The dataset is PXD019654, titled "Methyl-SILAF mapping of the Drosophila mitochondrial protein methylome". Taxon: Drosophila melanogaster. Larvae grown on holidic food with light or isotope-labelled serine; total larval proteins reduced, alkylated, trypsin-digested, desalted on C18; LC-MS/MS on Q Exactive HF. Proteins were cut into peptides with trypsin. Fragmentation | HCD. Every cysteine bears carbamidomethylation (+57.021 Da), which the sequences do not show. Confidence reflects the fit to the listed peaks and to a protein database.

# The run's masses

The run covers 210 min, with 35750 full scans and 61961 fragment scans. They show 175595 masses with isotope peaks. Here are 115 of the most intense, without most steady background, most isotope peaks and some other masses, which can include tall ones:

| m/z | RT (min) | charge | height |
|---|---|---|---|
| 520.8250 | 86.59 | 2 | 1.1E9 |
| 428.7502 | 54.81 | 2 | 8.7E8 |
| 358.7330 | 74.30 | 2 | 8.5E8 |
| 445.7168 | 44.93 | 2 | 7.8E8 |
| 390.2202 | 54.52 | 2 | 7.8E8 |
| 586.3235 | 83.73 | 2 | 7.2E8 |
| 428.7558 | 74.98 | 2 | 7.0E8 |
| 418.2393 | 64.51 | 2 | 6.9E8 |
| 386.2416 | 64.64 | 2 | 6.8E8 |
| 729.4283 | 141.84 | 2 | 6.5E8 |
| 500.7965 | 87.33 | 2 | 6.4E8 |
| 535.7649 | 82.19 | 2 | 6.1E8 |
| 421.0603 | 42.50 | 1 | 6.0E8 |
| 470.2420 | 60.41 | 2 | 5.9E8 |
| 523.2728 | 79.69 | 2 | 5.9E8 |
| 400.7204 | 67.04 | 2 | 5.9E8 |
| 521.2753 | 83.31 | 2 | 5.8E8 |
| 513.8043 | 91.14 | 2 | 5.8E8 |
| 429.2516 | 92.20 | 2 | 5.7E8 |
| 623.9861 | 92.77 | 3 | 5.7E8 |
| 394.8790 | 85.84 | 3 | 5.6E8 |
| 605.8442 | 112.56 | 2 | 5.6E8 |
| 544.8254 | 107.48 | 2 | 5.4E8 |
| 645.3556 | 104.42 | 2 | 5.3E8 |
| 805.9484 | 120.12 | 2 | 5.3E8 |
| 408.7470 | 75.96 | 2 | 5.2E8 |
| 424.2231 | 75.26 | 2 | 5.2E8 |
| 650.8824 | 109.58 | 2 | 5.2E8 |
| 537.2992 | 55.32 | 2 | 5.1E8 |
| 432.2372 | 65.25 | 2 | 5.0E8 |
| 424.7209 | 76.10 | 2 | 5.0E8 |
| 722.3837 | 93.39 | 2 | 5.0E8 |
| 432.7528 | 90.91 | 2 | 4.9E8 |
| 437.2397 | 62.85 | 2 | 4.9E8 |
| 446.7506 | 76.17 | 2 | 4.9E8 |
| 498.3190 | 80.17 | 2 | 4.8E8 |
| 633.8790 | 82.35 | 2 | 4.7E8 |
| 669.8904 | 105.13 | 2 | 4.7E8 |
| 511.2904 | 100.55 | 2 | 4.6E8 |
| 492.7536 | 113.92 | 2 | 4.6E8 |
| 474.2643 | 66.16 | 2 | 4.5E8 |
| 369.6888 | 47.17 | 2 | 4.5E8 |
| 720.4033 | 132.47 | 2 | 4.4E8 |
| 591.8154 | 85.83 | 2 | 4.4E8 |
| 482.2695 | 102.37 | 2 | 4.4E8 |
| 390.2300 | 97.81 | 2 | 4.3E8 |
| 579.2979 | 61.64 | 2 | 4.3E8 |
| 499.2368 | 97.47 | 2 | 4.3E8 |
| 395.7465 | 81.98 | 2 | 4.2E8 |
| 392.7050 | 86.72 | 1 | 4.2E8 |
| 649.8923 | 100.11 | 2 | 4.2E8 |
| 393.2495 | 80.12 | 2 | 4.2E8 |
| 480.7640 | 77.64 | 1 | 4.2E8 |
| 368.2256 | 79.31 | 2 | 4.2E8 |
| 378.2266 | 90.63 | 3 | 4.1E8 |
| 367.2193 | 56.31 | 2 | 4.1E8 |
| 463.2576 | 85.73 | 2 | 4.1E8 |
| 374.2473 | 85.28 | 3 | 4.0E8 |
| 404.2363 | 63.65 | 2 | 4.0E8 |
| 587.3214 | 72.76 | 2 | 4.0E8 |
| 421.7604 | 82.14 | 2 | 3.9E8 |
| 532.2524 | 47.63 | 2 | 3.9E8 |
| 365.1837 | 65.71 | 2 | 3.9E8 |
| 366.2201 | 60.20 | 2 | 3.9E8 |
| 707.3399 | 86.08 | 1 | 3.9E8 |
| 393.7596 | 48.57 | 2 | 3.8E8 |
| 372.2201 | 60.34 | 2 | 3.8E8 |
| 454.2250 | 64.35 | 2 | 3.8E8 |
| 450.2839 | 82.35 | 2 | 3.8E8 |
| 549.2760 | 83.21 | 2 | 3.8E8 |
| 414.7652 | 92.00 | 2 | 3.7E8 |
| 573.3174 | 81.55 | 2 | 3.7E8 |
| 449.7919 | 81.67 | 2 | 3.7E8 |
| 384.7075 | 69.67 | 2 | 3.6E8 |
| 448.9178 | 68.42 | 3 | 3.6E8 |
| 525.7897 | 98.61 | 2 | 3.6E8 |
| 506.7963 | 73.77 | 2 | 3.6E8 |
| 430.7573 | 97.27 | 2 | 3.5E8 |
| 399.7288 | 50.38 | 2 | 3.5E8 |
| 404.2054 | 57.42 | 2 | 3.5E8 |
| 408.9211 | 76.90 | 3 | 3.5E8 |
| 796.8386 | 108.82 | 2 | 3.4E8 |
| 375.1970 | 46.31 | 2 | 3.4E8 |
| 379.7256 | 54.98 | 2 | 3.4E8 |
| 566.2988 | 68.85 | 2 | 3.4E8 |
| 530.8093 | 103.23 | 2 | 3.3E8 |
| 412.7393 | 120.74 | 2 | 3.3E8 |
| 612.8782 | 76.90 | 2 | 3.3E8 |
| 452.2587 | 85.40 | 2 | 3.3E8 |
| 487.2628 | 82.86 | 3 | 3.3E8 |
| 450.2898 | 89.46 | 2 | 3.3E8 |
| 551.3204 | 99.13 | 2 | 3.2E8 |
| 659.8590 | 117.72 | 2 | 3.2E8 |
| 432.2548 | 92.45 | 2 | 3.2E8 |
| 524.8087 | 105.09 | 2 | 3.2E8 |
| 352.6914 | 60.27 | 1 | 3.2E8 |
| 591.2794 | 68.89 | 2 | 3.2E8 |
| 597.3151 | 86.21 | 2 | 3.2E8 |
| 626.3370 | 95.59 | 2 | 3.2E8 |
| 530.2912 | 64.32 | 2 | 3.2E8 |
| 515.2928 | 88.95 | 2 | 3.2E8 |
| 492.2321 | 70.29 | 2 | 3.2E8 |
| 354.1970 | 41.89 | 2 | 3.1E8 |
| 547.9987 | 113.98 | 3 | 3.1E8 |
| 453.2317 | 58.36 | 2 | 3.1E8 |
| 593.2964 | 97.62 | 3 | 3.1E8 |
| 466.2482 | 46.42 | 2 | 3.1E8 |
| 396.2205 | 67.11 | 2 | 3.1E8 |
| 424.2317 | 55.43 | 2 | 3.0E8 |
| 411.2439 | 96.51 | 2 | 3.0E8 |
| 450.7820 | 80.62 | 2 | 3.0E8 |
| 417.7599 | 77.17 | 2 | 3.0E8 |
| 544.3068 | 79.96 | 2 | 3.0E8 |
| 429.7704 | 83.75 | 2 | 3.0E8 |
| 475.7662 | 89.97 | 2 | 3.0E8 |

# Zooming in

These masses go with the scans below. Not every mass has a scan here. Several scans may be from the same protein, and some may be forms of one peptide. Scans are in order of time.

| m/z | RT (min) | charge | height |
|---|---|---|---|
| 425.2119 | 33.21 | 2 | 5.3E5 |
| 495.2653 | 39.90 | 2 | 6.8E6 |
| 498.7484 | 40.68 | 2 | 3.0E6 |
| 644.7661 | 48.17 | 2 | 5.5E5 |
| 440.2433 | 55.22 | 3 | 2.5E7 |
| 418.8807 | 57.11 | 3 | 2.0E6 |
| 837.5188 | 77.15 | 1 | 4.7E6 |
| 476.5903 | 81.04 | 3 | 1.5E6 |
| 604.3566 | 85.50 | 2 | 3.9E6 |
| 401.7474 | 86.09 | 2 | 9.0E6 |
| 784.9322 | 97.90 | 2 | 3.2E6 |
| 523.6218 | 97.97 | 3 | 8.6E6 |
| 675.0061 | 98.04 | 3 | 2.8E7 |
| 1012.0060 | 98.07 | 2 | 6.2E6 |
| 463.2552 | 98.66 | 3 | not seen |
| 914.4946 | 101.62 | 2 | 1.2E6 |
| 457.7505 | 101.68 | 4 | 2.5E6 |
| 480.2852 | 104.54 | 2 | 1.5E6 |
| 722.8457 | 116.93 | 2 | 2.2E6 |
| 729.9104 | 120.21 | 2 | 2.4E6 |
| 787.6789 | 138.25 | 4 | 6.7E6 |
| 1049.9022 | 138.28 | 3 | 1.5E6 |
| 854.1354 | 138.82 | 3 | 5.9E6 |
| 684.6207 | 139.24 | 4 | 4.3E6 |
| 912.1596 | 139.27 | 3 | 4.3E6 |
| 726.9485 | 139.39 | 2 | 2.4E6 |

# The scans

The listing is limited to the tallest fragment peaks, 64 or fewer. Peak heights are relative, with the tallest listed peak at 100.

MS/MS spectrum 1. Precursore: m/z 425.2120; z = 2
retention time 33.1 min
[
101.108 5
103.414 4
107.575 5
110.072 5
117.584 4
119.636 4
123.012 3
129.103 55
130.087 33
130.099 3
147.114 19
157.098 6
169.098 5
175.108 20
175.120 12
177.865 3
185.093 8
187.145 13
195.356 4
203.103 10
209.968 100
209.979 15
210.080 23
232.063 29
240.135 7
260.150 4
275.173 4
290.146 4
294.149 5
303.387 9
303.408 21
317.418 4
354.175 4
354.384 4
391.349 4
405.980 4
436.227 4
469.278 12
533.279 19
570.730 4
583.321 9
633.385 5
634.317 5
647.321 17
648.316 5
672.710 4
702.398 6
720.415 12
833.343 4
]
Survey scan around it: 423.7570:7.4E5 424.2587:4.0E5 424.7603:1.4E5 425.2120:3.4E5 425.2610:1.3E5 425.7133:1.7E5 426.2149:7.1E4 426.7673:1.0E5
Best match: TTNPAAM[Oxidation]K, 0.99
From: NADH dehydrogenase [ubiquinone] 1 alpha subcomplex subunit 9, mitochondrial (ND-39, Q9VPE2)
Labelled peaks: 147.114 -> y1 | 294.149 -> y2 | 436.227 -> y4 | 533.279 -> y5 | 647.321 -> y6 | 203.103 -> b2 | 129.103 -> y1-H2O | 130.087 -> y1-NH3 | 469.278 -> y5-CH4SO | 583.321 -> y6-CH4SO | 185.093 -> b2-H2O | 175.108 -> a2 | 240.135 -> int(PAA) | 101.108 -> Imm-K

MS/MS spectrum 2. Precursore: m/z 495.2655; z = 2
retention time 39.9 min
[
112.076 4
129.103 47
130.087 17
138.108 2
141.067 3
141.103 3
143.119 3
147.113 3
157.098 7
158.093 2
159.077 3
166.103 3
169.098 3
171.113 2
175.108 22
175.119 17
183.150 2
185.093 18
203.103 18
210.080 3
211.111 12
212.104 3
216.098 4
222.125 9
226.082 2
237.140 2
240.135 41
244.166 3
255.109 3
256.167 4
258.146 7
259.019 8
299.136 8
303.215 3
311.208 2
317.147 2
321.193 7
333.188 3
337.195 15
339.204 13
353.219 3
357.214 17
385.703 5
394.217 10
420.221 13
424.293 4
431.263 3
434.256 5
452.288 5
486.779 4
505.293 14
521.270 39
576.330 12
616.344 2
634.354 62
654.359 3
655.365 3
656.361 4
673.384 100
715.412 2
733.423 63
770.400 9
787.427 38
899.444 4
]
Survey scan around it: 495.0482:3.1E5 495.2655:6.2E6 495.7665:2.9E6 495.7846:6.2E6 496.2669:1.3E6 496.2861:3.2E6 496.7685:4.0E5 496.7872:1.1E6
Relative to scan 1, this peptide measures about 140.11 Da heavier. Shared peaks include scan 1's b2. Shifted by that mass: scan 1's y2 to 434.256 (y3 here), y4 to 576.330 (y5 here), y5 to 673.384 (y6 here), y6 to 787.427 (y7 here).
Best match: TTNPAAMKR, 0.99
From: NADH dehydrogenase [ubiquinone] 1 alpha subcomplex subunit 9, mitochondrial (ND-39, Q9VPE2)
Labelled peaks: 175.119 -> y1 | 303.215 -> y2 | 434.256 -> y3 | 505.293 -> y4 | 576.330 -> y5 | 673.384 -> y6 | 337.195 -> y6(2+) | 787.427 -> y7 | 394.217 -> y7(2+) | 203.103 -> b2 | 317.147 -> b3 | 158.093 -> y1-NH3 | 656.361 -> y6-NH3 | 770.400 -> y7-NH3 | 385.703 -> y7-NH3(2+) | 185.093 -> b2-H2O | 299.136 -> b3-H2O | 175.108 -> a2 | 240.135 -> int(PAA)

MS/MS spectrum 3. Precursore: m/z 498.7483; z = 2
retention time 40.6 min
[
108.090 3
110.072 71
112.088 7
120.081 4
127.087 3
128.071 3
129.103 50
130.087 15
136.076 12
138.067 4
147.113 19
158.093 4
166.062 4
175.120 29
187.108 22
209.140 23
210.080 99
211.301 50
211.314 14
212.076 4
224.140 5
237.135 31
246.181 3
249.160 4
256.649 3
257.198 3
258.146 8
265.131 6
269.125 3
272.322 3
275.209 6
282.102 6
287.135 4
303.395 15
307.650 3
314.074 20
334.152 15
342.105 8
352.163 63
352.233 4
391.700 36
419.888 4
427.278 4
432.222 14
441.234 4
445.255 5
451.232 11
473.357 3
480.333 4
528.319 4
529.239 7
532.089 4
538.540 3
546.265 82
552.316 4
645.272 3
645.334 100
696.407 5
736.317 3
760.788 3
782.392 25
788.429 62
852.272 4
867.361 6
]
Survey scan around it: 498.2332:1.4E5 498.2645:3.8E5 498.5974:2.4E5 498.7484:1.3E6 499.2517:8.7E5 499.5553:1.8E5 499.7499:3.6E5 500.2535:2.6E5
Best match: DVHVNGAER, 0.99
From: NADH dehydrogenase [ubiquinone] 1 alpha subcomplex subunit 9, mitochondrial (ND-39, Q9VPE2)
Labelled peaks: 175.120 -> y1 | 432.222 -> y4 | 546.265 -> y5 | 645.334 -> y6 | 782.392 -> y7 | 391.700 -> y7(2+) | 441.234 -> y8(2+) | 352.163 -> b3 | 451.232 -> b4 | 158.093 -> y1-NH3 | 287.135 -> y2-NH3 | 529.239 -> y5-NH3 | 334.152 -> b3-H2O | 187.108 -> a2 | 209.140 -> int(VH-CO) | 237.135 -> int(VH) | 110.072 -> Imm-H | 112.088 -> Imm-R-NH3

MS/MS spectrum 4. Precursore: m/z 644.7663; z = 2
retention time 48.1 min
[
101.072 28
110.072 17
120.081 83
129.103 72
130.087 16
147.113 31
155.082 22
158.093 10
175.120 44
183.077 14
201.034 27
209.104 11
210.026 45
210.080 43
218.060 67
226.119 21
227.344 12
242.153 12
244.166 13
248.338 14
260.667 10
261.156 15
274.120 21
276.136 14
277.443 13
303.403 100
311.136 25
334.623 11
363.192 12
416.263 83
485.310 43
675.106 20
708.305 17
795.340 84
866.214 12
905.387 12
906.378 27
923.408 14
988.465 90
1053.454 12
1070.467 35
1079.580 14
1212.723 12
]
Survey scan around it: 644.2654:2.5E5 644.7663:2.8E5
Best match: GCFQSETDESK with an M+1 precursor, 0.99
From: Probable proline--tRNA ligase, mitochondrial (ProRS-m, Q86P96)
Labelled peaks: 147.113 -> y1 | 363.192 -> y3 | 708.305 -> y6 | 795.340 -> y7 | 923.408 -> y8 | 1070.467 -> y9 | 218.060 -> b2 | 129.103 -> y1-H2O | 130.087 -> y1-NH3 | 905.387 -> y8-H2O | 906.378 -> y8-NH3 | 1053.454 -> y9-NH3 | 101.072 -> Imm-Q | 120.081 -> Imm-F

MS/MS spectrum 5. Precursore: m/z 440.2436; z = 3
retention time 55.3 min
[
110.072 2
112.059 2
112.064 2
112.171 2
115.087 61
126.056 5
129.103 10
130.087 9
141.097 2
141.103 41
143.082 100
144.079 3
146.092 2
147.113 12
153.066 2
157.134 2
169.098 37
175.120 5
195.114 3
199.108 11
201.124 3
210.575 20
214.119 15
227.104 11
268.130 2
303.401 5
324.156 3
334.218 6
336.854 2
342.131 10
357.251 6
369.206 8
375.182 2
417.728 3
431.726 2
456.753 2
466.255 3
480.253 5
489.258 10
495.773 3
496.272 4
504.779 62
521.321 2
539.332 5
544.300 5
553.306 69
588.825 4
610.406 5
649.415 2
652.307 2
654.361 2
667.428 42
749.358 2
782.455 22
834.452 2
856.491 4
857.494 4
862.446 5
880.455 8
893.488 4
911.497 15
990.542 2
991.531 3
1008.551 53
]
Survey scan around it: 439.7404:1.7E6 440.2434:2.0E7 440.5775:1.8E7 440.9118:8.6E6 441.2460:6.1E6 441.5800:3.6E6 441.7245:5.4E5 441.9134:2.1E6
Best match: AAAPPEDGPRPLK, 0.99
From: NADH dehydrogenase [ubiquinone] 1 alpha subcomplex subunit 9, mitochondrial (ND-39, Q9VPE2)
Labelled peaks: 147.113 -> y1 | 357.251 -> y3 | 610.406 -> y5 | 667.428 -> y6 | 334.218 -> y6(2+) | 782.455 -> y7 | 911.497 -> y8 | 1008.551 -> y9 | 504.779 -> y9(2+) | 553.306 -> y10(2+) | 369.206 -> y10(3+) | 588.825 -> y11(2+) | 143.082 -> b2 | 214.119 -> b3 | 129.103 -> y1-H2O | 130.087 -> y1-NH3 | 893.488 -> y8-H2O | 990.542 -> y9-H2O | 991.531 -> y9-NH3 | 495.773 -> y9-H2O(2+) | 544.300 -> y10-H2O(2+) | 115.087 -> a2 | 141.103 -> int(AP-CO) | 169.098 -> int(AP) | 195.114 -> int(PP) | 199.108 -> int(PE-CO) | 227.104 -> int(PE) | 324.156 -> int(PPE) | 342.131 -> int(PED) | 652.307 -> int(PEDGPR) | 496.272 -> y9-H2O(2+) M+1

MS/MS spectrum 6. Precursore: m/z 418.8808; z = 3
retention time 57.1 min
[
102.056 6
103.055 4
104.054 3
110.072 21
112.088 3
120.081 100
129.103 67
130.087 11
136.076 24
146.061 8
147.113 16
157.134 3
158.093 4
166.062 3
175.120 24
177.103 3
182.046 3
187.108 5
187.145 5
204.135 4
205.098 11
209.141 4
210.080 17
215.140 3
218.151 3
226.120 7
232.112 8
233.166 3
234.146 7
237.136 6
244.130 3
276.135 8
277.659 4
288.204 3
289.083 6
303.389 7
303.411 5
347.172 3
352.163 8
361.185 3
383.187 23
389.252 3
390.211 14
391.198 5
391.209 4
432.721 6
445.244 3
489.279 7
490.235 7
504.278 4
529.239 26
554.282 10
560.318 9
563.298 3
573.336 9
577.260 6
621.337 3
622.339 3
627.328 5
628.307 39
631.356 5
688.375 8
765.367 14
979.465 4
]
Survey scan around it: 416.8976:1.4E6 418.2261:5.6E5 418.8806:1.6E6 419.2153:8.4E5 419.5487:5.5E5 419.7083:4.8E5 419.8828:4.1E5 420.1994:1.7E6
Best match: FKDVHVN[Ammonia-loss]GAER, 0.70; alternatively other, 0.30
From: NADH dehydrogenase [ubiquinone] 1 alpha subcomplex subunit 9, mitochondrial (ND-39, Q9VPE2), if the peptide is right
Labelled peaks: 175.120 -> y1 | 529.239 -> y5 | 628.307 -> y6 | 765.367 -> y7 | 383.187 -> y7(2+) | 432.721 -> y8(2+) | 979.465 -> y9 | 490.235 -> y9(2+) | 554.282 -> y10(2+) | 391.198 -> b3 | 627.328 -> b5 | 158.093 -> y1-NH3 | 209.141 -> int(VH-CO) | 237.136 -> int(VH) | 244.130 -> int(KD) | 352.163 -> int(DVH) | 102.056 -> Imm-E | 110.072 -> Imm-H | 112.088 -> Imm-R-NH3 | 120.081 -> Imm-F

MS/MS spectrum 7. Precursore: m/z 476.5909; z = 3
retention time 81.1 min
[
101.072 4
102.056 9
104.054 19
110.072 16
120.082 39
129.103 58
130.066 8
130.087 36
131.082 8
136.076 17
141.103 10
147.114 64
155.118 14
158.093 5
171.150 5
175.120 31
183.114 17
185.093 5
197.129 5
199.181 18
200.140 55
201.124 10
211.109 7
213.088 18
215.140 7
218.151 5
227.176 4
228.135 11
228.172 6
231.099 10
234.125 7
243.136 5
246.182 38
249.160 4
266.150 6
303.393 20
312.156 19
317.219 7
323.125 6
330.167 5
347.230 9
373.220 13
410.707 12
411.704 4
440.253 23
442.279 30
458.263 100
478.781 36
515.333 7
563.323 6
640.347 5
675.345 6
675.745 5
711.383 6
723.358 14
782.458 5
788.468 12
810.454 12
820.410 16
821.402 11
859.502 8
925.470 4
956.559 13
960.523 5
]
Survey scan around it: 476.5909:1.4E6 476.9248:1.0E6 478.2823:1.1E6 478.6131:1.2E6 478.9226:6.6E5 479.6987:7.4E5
Best match: NLEDPASIRDAVK, 0.99
From: NADH dehydrogenase [ubiquinone] 1 alpha subcomplex subunit 9, mitochondrial (ND-39, Q9VPE2)
Labelled peaks: 147.114 -> y1 | 246.182 -> y2 | 317.219 -> y3 | 788.468 -> y7 | 859.502 -> y8 | 956.559 -> y9 | 478.781 -> y9(2+) | 228.135 -> b2 | 129.103 -> y1-H2O | 130.087 -> y1-NH3 | 228.172 -> y2-H2O | 211.109 -> b2-NH3 | 200.140 -> a2 | 640.347 -> int(PASIRD) | 102.056 -> Imm-E

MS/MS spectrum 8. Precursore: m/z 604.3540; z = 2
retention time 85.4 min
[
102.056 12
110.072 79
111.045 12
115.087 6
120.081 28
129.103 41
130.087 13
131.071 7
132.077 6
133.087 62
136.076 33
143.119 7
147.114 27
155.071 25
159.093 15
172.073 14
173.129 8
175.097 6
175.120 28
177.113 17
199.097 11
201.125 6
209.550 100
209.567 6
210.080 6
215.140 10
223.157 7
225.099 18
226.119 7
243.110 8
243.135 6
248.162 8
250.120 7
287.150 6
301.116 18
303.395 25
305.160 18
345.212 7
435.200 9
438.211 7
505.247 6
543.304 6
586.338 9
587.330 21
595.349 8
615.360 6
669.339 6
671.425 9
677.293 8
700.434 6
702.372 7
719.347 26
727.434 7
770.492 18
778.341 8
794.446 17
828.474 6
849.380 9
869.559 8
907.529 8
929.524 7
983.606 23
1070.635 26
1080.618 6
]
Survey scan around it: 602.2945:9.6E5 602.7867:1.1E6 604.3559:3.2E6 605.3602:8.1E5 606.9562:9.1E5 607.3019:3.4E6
Best match: HSNVVINLVGR, 0.99
From: NADH dehydrogenase [ubiquinone] 1 alpha subcomplex subunit 9, mitochondrial (ND-39, Q9VPE2)
Labelled peaks: 175.120 -> y1 | 671.425 -> y6 | 770.492 -> y7 | 869.559 -> y8 | 983.606 -> y9 | 1070.635 -> y10 | 225.099 -> b2 | 438.211 -> b4 | 595.349 -> precursor-H2O(2+) | 110.072 -> Imm-H

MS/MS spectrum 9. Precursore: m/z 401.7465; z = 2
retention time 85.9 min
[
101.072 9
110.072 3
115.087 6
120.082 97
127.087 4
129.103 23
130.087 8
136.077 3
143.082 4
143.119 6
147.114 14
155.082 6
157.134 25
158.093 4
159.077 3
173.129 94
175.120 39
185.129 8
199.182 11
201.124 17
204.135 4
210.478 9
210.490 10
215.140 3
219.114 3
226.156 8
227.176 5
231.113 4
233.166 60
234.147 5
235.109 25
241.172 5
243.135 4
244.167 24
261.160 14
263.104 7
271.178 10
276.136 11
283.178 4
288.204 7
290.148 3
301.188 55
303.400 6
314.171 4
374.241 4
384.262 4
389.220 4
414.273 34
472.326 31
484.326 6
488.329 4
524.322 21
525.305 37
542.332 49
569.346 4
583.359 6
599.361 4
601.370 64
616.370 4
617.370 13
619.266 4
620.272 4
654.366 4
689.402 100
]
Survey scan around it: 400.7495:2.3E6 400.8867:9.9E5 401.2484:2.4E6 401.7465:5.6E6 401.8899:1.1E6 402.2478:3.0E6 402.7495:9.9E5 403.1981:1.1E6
Best match: LFQIGPK, 0.99
From: Probable proline--tRNA ligase, mitochondrial (ProRS-m, Q86P96)
Labelled peaks: 147.114 -> y1 | 244.167 -> y2 | 301.188 -> y3 | 414.273 -> y4 | 542.332 -> y5 | 689.402 -> y6 | 261.160 -> b2 | 389.220 -> b3 | 129.103 -> y1-H2O | 130.087 -> y1-NH3 | 226.156 -> y2-H2O | 283.178 -> y3-H2O | 525.305 -> y5-NH3 | 233.166 -> a2 | 127.087 -> int(GP-CO) | 155.082 -> int(GP) | 276.136 -> int(FQ) | 101.072 -> Imm-Q | 120.082 -> Imm-F

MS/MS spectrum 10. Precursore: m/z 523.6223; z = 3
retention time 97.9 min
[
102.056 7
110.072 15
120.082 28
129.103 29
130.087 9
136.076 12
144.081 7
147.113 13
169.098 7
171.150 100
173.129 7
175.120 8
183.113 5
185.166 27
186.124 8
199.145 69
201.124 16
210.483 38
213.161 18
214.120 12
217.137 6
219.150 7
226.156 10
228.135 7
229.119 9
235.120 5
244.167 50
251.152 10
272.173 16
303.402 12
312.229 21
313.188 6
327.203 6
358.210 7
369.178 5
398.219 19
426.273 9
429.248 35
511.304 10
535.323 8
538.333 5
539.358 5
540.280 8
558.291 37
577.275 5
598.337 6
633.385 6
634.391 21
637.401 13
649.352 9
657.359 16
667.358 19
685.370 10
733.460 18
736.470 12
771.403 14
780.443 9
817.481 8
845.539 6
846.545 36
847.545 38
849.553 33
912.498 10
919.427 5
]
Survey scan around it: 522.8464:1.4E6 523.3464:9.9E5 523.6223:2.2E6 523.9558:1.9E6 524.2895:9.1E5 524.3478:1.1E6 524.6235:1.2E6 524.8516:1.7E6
Best match: FIHLSSLNVEANPK, 0.99
From: a variant or close relative of NADH dehydrogenase [ubiquinone] 1 alpha subcomplex subunit 9, mitochondrial (ND-39, Q9VPE2)
Labelled peaks: 147.113 -> y1 | 244.167 -> y2 | 358.210 -> y3 | 429.248 -> y4 | 558.291 -> y5 | 657.359 -> y6 | 771.403 -> y7 | 398.219 -> b3 | 511.304 -> b4 | 598.337 -> b5 | 685.370 -> b6 | 912.498 -> b8 | 129.103 -> y1-H2O | 130.087 -> y1-NH3 | 226.156 -> y2-H2O | 540.280 -> y5-H2O | 667.358 -> b6-H2O | 780.443 -> b7-H2O | 327.203 -> int(LNV) | 102.056 -> Imm-E | 110.072 -> Imm-H | 120.082 -> Imm-F

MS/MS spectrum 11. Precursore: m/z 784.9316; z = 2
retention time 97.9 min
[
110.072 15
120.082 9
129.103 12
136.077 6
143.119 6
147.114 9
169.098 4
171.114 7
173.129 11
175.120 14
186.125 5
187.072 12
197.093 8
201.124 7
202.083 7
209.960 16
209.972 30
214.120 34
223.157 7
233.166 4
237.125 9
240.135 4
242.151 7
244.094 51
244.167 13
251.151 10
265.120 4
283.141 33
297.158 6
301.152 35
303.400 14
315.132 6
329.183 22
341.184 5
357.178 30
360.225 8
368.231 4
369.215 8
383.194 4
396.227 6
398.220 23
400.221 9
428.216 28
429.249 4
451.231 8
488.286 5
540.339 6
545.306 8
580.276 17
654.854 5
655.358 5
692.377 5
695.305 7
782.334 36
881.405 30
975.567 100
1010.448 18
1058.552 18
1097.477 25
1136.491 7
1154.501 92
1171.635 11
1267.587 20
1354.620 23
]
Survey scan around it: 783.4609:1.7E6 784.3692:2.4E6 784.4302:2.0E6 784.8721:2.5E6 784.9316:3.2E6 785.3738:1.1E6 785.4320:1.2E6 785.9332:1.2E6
The same neutral mass as scan 10, at another charge and at about the same time. The peaks in common include that scan's b3, y1, y2 and y4.
Best match: FIHLSSLNVEANPK, 0.90
From: a variant or close relative of NADH dehydrogenase [ubiquinone] 1 alpha subcomplex subunit 9, mitochondrial (ND-39, Q9VPE2)
Labelled peaks: 147.114 -> y1 | 244.167 -> y2 | 429.249 -> y4 | 1058.552 -> y10 | 1171.635 -> y11 | 654.854 -> y12(2+) | 398.220 -> b3 | 129.103 -> y1-H2O | 341.184 -> y3-NH3 | 233.166 -> a2 | 110.072 -> Imm-H | 120.082 -> Imm-F | 655.358 -> y12(2+) M+1
Likely also present: VNSLGSEVSDEFER (2+), giving 175.120 -> y1 | 214.120 -> b2 | 301.152 -> b3 | 451.231 -> y3 | 580.276 -> y4 | 695.305 -> y5 | 782.334 -> y6 | 881.405 -> y7 | 1010.448 -> y8 | 1097.477 -> y9 | 1154.501 -> y10 | 1267.587 -> y11 | 1354.620 -> y12

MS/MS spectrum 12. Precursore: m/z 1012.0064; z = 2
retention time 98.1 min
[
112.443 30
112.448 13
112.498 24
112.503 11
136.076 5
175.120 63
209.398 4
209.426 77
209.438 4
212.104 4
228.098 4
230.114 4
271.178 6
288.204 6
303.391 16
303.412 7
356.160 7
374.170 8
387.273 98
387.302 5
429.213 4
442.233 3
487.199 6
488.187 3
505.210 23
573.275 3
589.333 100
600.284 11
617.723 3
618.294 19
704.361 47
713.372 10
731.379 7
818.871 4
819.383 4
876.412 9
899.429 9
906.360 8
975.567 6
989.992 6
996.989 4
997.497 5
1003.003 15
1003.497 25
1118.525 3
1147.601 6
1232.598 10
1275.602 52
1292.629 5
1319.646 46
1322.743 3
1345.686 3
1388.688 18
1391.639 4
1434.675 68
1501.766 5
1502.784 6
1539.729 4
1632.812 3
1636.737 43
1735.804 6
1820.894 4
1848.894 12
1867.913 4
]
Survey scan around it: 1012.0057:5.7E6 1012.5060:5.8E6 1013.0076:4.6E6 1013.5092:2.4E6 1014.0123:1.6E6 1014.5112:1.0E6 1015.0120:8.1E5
Best match: SGTQMILPYRGDDSDVIR, 0.99
From: NADH dehydrogenase [ubiquinone] 1 alpha subcomplex subunit 9, mitochondrial (ND-39, Q9VPE2)
Labelled peaks: 175.120 -> y1 | 288.204 -> y2 | 387.273 -> y3 | 589.333 -> y5 | 704.361 -> y6 | 819.383 -> y7 | 876.412 -> y8 | 1292.629 -> y11 | 374.170 -> b4 | 505.210 -> b5 | 618.294 -> b6 | 731.379 -> b7 | 1147.601 -> b10 | 1319.646 -> b12 | 1434.675 -> b13 | 1636.737 -> b15 | 818.871 -> b15(2+) | 1735.804 -> b16 | 1848.894 -> b17 | 271.178 -> y2-NH3 | 1275.602 -> y11-NH3 | 1388.688 -> y12-NH3 | 1501.766 -> y13-NH3 | 1632.812 -> y14-NH3 | 228.098 -> b3-H2O | 356.160 -> b4-H2O | 487.199 -> b5-H2O | 488.187 -> b5-NH3 | 600.284 -> b6-H2O | 713.372 -> b7-H2O | 1820.894 -> a17 | 1003.003 -> precursor-H2O(2+) | 1003.497 -> precursor-NH3(2+) | 212.104 -> int(TQ-H2O) | 230.114 -> int(TQ) | 136.076 -> Imm-Y

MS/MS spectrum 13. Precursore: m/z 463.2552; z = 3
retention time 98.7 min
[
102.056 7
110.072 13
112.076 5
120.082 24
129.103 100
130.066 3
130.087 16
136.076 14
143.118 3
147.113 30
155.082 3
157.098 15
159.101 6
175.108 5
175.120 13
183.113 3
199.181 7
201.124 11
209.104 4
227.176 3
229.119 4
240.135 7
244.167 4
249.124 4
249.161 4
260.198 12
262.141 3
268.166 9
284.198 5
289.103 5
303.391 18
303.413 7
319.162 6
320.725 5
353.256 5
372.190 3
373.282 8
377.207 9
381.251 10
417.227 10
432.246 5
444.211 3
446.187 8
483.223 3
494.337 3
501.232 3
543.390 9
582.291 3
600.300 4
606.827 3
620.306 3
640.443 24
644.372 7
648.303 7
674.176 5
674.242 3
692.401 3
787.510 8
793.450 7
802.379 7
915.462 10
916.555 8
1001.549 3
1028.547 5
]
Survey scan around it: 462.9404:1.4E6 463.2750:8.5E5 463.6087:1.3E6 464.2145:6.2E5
Best match: GVEVAHTFLLGDK with an M+2 precursor, 0.99
From: Probable proline--tRNA ligase, mitochondrial (ProRS-m, Q86P96)
Labelled peaks: 147.113 -> y1 | 262.141 -> y2 | 319.162 -> y3 | 432.246 -> y4 | 692.401 -> y6 | 793.450 -> y7 | 1001.549 -> y9 | 157.098 -> b2 | 130.087 -> y1-NH3 | 129.103 -> a2 | 199.181 -> int(LL-CO) | 201.124 -> int(VE-CO) | 209.104 -> int(AH) | 227.176 -> int(LL) | 229.119 -> int(VE) | 249.124 -> int(TF) | 284.198 -> int(LLG) | 102.056 -> Imm-E | 110.072 -> Imm-H | 120.082 -> Imm-F

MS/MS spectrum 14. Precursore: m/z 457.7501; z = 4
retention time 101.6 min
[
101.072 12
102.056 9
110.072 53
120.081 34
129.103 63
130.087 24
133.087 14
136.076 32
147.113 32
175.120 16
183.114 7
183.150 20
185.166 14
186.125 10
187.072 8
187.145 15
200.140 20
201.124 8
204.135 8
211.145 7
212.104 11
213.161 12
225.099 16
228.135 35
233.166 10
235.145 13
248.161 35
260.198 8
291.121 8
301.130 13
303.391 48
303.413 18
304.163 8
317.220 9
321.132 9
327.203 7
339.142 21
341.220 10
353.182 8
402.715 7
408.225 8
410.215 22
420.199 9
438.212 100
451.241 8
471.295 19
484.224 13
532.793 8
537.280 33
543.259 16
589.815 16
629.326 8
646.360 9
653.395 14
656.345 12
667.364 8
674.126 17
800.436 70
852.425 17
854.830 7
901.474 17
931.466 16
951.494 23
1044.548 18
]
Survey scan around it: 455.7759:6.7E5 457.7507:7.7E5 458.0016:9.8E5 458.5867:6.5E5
Best match: HSNVVINLVGRDFETK, 0.99
From: NADH dehydrogenase [ubiquinone] 1 alpha subcomplex subunit 9, mitochondrial (ND-39, Q9VPE2)
Labelled peaks: 147.113 -> y1 | 248.161 -> y2 | 852.425 -> y7 | 951.494 -> y8 | 532.793 -> y9(2+) | 589.815 -> y10(2+) | 646.360 -> y11(2+) | 225.099 -> b2 | 339.142 -> b3 | 438.212 -> b4 | 537.280 -> b5 | 129.103 -> y1-H2O | 130.087 -> y1-NH3 | 321.132 -> b3-H2O | 420.199 -> b4-H2O | 410.215 -> a4 | 327.203 -> int(VIN) | 341.220 -> int(INL) | 102.056 -> Imm-E | 110.072 -> Imm-H | 120.081 -> Imm-F

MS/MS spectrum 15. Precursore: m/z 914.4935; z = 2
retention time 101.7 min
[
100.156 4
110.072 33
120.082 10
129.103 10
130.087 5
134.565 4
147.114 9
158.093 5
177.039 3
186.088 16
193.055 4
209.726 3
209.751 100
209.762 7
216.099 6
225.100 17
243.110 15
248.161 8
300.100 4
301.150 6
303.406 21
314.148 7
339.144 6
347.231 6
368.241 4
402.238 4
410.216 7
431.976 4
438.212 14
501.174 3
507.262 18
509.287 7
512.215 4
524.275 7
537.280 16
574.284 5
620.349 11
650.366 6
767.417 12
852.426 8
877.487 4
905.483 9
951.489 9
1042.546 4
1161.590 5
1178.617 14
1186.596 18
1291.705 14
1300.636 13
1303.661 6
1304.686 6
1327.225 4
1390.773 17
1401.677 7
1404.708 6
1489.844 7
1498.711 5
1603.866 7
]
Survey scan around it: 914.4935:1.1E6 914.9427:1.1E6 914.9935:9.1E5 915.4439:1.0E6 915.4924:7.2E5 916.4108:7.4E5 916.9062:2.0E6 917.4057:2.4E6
Same neutral mass as scan 14, at another charge and at about the same time. Recurring here: that scan's b2, b3, b4, b5, y1, y2, y7 and y8.
Best match: HSNVVINLVGRDFETK, 0.99
From: NADH dehydrogenase [ubiquinone] 1 alpha subcomplex subunit 9, mitochondrial (ND-39, Q9VPE2)
Labelled peaks: 147.114 -> y1 | 248.161 -> y2 | 524.275 -> y4 | 852.426 -> y7 | 951.489 -> y8 | 1178.617 -> y10 | 1291.705 -> y11 | 1390.773 -> y12 | 1489.844 -> y13 | 225.100 -> b2 | 339.144 -> b3 | 438.212 -> b4 | 537.280 -> b5 | 650.366 -> b6 | 877.487 -> b8 | 129.103 -> y1-H2O | 130.087 -> y1-NH3 | 1161.590 -> y10-NH3 | 410.216 -> a4 | 509.287 -> a5 | 905.483 -> precursor-H2O(2+) | 301.150 -> int(SNV) | 110.072 -> Imm-H | 120.082 -> Imm-F

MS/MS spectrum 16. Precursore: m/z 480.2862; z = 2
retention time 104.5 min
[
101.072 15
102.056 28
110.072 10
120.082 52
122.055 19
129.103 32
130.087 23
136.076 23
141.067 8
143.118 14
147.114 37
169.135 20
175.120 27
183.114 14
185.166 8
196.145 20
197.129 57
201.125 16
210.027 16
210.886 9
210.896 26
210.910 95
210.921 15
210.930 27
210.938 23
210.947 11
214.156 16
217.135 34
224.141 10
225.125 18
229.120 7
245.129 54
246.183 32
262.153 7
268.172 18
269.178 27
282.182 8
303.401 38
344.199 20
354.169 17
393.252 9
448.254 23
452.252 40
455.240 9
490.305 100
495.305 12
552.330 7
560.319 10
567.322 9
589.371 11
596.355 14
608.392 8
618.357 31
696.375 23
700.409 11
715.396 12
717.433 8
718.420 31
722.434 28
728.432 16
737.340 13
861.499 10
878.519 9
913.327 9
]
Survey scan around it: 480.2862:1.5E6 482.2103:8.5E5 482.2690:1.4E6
Best match: QLEVPFVK, 0.99
From: Probable proline--tRNA ligase, mitochondrial (ProRS-m, Q86P96)
Labelled peaks: 147.114 -> y1 | 246.183 -> y2 | 393.252 -> y3 | 490.305 -> y4 | 589.371 -> y5 | 718.420 -> y6 | 567.322 -> b5 | 129.103 -> y1-H2O | 130.087 -> y1-NH3 | 700.409 -> y6-H2O | 224.141 -> b2-H2O | 225.125 -> b2-NH3 | 354.169 -> b3-NH3 | 452.252 -> b4-H2O | 696.375 -> b6-H2O | 101.072 -> a1 | 214.156 -> a2 | 344.199 -> int(VPF) | 102.056 -> Imm-E | 120.082 -> Imm-F

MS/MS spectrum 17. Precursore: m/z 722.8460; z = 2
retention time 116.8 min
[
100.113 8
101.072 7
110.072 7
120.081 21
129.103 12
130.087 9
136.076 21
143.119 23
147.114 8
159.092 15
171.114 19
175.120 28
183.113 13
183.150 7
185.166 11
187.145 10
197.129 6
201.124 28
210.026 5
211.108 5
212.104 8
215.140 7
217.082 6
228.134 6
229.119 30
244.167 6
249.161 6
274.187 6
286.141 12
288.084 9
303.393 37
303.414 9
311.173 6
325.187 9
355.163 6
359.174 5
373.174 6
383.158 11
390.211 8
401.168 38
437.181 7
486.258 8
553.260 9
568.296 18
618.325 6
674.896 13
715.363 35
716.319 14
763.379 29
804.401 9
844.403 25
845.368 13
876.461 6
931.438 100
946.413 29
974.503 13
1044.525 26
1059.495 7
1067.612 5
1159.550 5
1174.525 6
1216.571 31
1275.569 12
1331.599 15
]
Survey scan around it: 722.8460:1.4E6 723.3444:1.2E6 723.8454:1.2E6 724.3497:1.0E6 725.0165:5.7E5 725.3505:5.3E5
Best match: LDGDISEFYMVR, 0.99
From: Probable proline--tRNA ligase, mitochondrial (ProRS-m, Q86P96)
Labelled peaks: 175.120 -> y1 | 274.187 -> y2 | 568.296 -> y4 | 715.363 -> y5 | 844.403 -> y6 | 931.438 -> y7 | 1044.525 -> y8 | 1159.550 -> y9 | 1216.571 -> y10 | 1331.599 -> y11 | 229.119 -> b2 | 286.141 -> b3 | 401.168 -> b4 | 211.108 -> b2-H2O | 383.158 -> b4-H2O | 201.124 -> a2 | 373.174 -> a4 | 217.082 -> int(SE) | 288.084 -> int(DGD) | 120.081 -> Imm-F | 136.076 -> Imm-Y

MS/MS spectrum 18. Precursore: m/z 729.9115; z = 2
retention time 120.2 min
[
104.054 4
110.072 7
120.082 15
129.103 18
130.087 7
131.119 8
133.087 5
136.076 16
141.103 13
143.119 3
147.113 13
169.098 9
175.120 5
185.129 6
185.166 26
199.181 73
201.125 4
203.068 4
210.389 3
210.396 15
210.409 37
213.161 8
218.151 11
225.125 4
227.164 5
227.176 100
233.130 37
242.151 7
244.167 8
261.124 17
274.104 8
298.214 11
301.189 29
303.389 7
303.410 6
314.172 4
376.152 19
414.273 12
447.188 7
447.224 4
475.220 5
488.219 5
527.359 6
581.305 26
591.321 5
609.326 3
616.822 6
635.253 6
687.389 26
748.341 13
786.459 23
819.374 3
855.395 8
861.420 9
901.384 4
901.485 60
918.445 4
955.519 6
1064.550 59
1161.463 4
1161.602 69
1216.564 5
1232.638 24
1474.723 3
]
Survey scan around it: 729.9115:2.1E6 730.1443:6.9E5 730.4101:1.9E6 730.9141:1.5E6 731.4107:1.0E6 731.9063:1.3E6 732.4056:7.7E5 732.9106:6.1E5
Best match: LLAPYDVCLIGPK, 0.99
From: Probable proline--tRNA ligase, mitochondrial (ProRS-m, Q86P96)
Labelled peaks: 147.113 -> y1 | 244.167 -> y2 | 301.189 -> y3 | 414.273 -> y4 | 527.359 -> y5 | 687.389 -> y6 | 786.459 -> y7 | 901.485 -> y8 | 1064.550 -> y9 | 1161.602 -> y10 | 581.305 -> y10(2+) | 1232.638 -> y11 | 616.822 -> y11(2+) | 227.176 -> b2 | 298.214 -> b3 | 129.103 -> y1-H2O | 130.087 -> y1-NH3 | 199.181 -> a2 | 141.103 -> int(AP-CO) | 169.098 -> int(AP) | 185.129 -> int(LA) | 233.130 -> int(PY-CO) | 261.124 -> int(PY) | 376.152 -> int(PYD) | 447.188 -> int(APYD) | 475.220 -> int(PYDV) | 488.219 -> int(DVCL) | 635.253 -> int(PYDVC) | 748.341 -> int(PYDVCL) | 136.076 -> Imm-Y

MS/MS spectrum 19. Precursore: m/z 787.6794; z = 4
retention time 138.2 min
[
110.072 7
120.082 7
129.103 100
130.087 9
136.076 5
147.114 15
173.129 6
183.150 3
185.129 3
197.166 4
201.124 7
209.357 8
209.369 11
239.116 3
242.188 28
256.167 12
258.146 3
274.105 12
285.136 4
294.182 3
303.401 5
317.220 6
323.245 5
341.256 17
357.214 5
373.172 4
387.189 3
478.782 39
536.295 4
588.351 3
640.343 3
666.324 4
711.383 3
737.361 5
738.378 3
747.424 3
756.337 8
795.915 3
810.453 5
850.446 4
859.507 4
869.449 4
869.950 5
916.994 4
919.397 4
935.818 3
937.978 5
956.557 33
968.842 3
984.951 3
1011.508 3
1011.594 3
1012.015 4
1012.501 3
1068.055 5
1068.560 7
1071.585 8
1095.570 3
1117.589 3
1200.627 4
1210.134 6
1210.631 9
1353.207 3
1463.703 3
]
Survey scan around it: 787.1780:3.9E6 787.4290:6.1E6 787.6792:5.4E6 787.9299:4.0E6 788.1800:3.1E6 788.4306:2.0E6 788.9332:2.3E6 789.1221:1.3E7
Best match: LKVTGDLGQVLFHFYNLEDPASIRDAVK with an M+2 precursor, 0.99
From: NADH dehydrogenase [ubiquinone] 1 alpha subcomplex subunit 9, mitochondrial (ND-39, Q9VPE2)
Labelled peaks: 147.114 -> y1 | 317.220 -> y3 | 588.351 -> y5 | 859.507 -> y8 | 956.557 -> y9 | 478.782 -> y9(2+) | 1071.585 -> y10 | 536.295 -> y10(2+) | 1200.627 -> y11 | 795.915 -> y14(2+) | 869.449 -> y15(2+) | 937.978 -> y16(2+) | 1011.508 -> y17(2+) | 1068.055 -> y18(2+) | 1117.589 -> y19(2+) | 1210.134 -> y21(2+) | 935.818 -> y25(3+) | 968.842 -> y26(3+) | 242.188 -> b2 | 341.256 -> b3 | 1011.594 -> b10 | 916.994 -> b16(2+) | 1095.570 -> b19(2+) | 129.103 -> y1-H2O | 130.087 -> y1-NH3 | 323.245 -> b3-H2O | 173.129 -> int(VT-CO) | 201.124 -> int(VT) | 258.146 -> int(VTG) | 274.105 -> int(TGD) | 285.136 -> int(FH) | 373.172 -> int(VTGD) | 387.189 -> int(TGDL) | 640.343 -> int(PASIRD) | 110.072 -> Imm-H | 120.082 -> Imm-F | 136.076 -> Imm-Y | 869.950 -> y15(2+) M+1 | 1012.015 -> y17(2+) M+1 | 1068.560 -> y18(2+) M+1 | 1210.631 -> y21(2+) M+1

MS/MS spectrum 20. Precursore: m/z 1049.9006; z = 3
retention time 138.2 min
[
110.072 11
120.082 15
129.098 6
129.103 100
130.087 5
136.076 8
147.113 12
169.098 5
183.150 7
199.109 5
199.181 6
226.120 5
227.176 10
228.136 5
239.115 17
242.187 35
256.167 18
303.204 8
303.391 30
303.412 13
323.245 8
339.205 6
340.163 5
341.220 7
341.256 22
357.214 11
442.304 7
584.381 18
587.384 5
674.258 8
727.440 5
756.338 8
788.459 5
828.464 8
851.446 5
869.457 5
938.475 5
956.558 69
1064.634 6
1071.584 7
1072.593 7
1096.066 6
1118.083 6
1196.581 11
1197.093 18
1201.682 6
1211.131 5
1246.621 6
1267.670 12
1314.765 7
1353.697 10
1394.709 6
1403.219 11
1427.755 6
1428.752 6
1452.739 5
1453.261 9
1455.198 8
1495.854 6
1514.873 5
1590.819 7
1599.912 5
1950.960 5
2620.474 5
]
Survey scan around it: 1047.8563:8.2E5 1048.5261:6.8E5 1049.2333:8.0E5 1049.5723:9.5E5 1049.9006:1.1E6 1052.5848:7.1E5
Best match: LKVTGDLGQVLFHFYNLEDPASIRDAVK with an M+2 precursor, 0.85; alternatively other, 0.15
From: NADH dehydrogenase [ubiquinone] 1 alpha subcomplex subunit 9, mitochondrial (ND-39, Q9VPE2)
Labelled peaks: 147.113 -> y1 | 788.459 -> y7 | 956.558 -> y9 | 1071.584 -> y10 | 1427.755 -> y13 | 1590.819 -> y14 | 1403.219 -> y25(2+) | 242.187 -> b2 | 341.256 -> b3 | 442.304 -> b4 | 727.440 -> b7 | 129.103 -> y1-H2O | 130.087 -> y1-NH3 | 1394.709 -> y25-NH3(2+) | 323.245 -> b3-H2O | 341.220 -> int(QVL) | 110.072 -> Imm-H | 120.082 -> Imm-F | 136.076 -> Imm-Y | 1072.593 -> y10 M+1 | 1428.752 -> y13 M+1

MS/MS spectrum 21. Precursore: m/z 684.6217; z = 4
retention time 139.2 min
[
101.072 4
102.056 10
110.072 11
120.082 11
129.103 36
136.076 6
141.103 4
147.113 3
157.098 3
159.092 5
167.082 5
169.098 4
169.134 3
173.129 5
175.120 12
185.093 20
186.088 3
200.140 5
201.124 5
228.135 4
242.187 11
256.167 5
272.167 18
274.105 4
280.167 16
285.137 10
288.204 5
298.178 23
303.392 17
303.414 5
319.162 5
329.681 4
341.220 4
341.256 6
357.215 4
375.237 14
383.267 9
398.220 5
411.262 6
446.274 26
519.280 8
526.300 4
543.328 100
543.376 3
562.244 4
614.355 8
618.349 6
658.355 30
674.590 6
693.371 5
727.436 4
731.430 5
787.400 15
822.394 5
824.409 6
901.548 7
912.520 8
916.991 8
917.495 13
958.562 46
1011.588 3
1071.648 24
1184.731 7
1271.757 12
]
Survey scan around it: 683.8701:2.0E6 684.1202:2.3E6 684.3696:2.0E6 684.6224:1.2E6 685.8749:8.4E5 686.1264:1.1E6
Best match: LKVTGDLGQVLFHFYNLEDPASIR with an M+3 precursor, 0.98
From: NADH dehydrogenase [ubiquinone] 1 alpha subcomplex subunit 9, mitochondrial (ND-39, Q9VPE2)
Labelled peaks: 175.120 -> y1 | 288.204 -> y2 | 375.237 -> y3 | 446.274 -> y4 | 543.328 -> y5 | 272.167 -> y5(2+) | 658.355 -> y6 | 329.681 -> y6(2+) | 787.400 -> y7 | 242.187 -> b2 | 341.256 -> b3 | 614.355 -> b6 | 727.436 -> b7 | 912.520 -> b9 | 1011.588 -> b10 | 916.991 -> b16(2+) | 526.300 -> y5-NH3 | 141.103 -> int(PA-CO) | 169.098 -> int(PA) | 173.129 -> int(VT-CO) | 186.088 -> int(GQ) | 200.140 -> int(QV-CO) | 201.124 -> int(VT) | 228.135 -> int(QV) | 274.105 -> int(TGD) | 285.137 -> int(FH) | 341.220 -> int(QVL) | 398.220 -> int(LFH) | 562.244 -> int(HFYN) | 101.072 -> Imm-Q | 102.056 -> Imm-E | 110.072 -> Imm-H | 120.082 -> Imm-F | 136.076 -> Imm-Y | 917.495 -> b16(2+) M+1

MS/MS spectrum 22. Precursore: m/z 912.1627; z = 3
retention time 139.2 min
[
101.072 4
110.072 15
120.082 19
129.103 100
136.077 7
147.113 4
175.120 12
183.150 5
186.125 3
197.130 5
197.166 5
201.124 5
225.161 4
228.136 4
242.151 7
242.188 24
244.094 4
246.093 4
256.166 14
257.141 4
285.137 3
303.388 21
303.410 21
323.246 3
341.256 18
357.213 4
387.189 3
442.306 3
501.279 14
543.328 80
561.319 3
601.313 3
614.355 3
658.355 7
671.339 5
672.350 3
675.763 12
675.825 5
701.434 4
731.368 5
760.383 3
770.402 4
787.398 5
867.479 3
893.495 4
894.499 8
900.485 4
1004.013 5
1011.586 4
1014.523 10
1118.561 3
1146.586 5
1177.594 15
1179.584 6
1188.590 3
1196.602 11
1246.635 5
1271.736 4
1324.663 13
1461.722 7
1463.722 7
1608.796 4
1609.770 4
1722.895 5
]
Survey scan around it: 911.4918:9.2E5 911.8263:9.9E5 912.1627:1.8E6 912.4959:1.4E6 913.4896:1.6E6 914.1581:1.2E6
Best match: LKVTGDLGQVLFHFYNLEDPASIR with an M+2 precursor, 0.99
From: NADH dehydrogenase [ubiquinone] 1 alpha subcomplex subunit 9, mitochondrial (ND-39, Q9VPE2)
Labelled peaks: 175.120 -> y1 | 543.328 -> y5 | 658.355 -> y6 | 787.398 -> y7 | 900.485 -> y8 | 1014.523 -> y9 | 1177.594 -> y10 | 1324.663 -> y11 | 1461.722 -> y12 | 731.368 -> y12(2+) | 1608.796 -> y13 | 1196.602 -> y21(2+) | 242.188 -> b2 | 341.256 -> b3 | 442.306 -> b4 | 614.355 -> b6 | 1011.586 -> b10 | 1271.736 -> b12 | 225.161 -> b2-NH3 | 323.246 -> b3-H2O | 894.499 -> b9-H2O | 201.124 -> int(VT) | 228.136 -> int(QV) | 257.141 -> int(FH-CO) | 285.137 -> int(FH) | 387.189 -> int(TGDL) | 101.072 -> Imm-Q | 110.072 -> Imm-H | 120.082 -> Imm-F | 136.077 -> Imm-Y

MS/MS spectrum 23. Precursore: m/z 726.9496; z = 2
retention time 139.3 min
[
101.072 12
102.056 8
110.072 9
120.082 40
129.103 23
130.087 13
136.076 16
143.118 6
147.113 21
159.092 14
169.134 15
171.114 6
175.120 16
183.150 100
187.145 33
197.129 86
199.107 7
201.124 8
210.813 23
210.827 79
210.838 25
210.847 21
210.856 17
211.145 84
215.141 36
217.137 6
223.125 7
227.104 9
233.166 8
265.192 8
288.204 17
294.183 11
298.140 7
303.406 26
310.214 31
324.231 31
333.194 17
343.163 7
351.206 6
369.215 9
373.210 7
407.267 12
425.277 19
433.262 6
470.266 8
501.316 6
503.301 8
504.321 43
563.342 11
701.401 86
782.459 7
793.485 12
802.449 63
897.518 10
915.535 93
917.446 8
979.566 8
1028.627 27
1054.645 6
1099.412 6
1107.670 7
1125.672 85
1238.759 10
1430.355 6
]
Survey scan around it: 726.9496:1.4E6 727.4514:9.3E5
Best match: ITLPILTPTGLWK, 0.99
From: Probable proline--tRNA ligase, mitochondrial (ProRS-m, Q86P96)
Labelled peaks: 147.113 -> y1 | 333.194 -> y2 | 503.301 -> y4 | 701.401 -> y6 | 351.206 -> y6(2+) | 802.449 -> y7 | 915.535 -> y8 | 1028.627 -> y9 | 1125.672 -> y10 | 563.342 -> y10(2+) | 1238.759 -> y11 | 215.141 -> b2 | 425.277 -> b4 | 129.103 -> y1-H2O | 130.087 -> y1-NH3 | 897.518 -> y8-H2O | 1107.670 -> y10-H2O | 197.129 -> b2-H2O | 310.214 -> b3-H2O | 407.267 -> b4-H2O | 187.145 -> a2 | 143.118 -> int(GL-CO) | 171.114 -> int(GL) | 183.150 -> int(LP-CO) | 199.107 -> int(TP) | 211.145 -> int(LP) | 324.231 -> int(LPI) | 369.215 -> int(PTGL) | 159.092 -> Imm-W

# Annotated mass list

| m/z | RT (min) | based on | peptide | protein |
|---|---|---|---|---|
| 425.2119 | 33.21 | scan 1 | TTNPAAM[Oxidation]K | ND-39 |
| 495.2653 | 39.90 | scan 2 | TTNPAAMKR | ND-39 |
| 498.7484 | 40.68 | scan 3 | DVHVNGAER | ND-39 |
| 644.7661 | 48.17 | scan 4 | GCFQSETDESK with an M+1 precursor | ProRS-m |
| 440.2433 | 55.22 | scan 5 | AAAPPEDGPRPLK | ND-39 |
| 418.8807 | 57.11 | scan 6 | FKDVHVN[Ammonia-loss]GAER (uncertain) | ND-39, if the peptide is right |
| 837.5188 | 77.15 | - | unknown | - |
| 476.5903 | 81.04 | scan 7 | NLEDPASIRDAVK | ND-39 |
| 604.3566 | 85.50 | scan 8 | HSNVVINLVGR | ND-39 |
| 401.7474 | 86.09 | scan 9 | LFQIGPK | ProRS-m |
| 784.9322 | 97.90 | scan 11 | FIHLSSLNVEANPK | a variant or close relative of ND-39 |
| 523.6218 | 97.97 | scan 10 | FIHLSSLNVEANPK | a variant or close relative of ND-39 |
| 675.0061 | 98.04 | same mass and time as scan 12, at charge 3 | SGTQMILPYRGDDSDVIR | ND-39 |
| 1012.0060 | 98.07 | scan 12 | SGTQMILPYRGDDSDVIR | ND-39 |
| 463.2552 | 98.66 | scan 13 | GVEVAHTFLLGDK with an M+2 precursor | ProRS-m |
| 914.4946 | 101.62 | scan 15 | HSNVVINLVGRDFETK | ND-39 |
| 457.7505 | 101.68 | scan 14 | HSNVVINLVGRDFETK | ND-39 |
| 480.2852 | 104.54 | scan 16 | QLEVPFVK | ProRS-m |
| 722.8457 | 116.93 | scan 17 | LDGDISEFYMVR | ProRS-m |
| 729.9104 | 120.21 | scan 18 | LLAPYDVCLIGPK | ProRS-m |
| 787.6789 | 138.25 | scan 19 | LKVTGDLGQVLFHFYNLEDPASIRDAVK with an M+2 precursor | ND-39 |
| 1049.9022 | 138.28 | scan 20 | LKVTGDLGQVLFHFYNLEDPASIRDAVK with an M+2 precursor | ND-39 |
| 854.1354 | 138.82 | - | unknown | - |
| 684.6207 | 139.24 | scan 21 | LKVTGDLGQVLFHFYNLEDPASIR with an M+3 precursor | ND-39 |
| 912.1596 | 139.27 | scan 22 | LKVTGDLGQVLFHFYNLEDPASIR with an M+2 precursor | ND-39 |
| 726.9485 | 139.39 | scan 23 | ITLPILTPTGLWK | ProRS-m |

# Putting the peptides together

- Scans 1, 2, 3, 5, 7, 8, 10, 11, 12, 14, 15, 19, 20, 21 and 22: 11 peptides of NADH dehydrogenase [ubiquinone] 1 alpha subcomplex subunit 9, mitochondrial (ND-39, Q9VPE2) or of its close relatives. Scan 6 may belong here too.
- Scans 4, 9, 13, 16, 17, 18 and 23: 7 peptides of Probable proline--tRNA ligase, mitochondrial (ProRS-m, Q86P96). These scans cover residues 76-88, 93-104, 140-146, 195-202, 263-275, 325-337 and 440-450 of its 458 residues.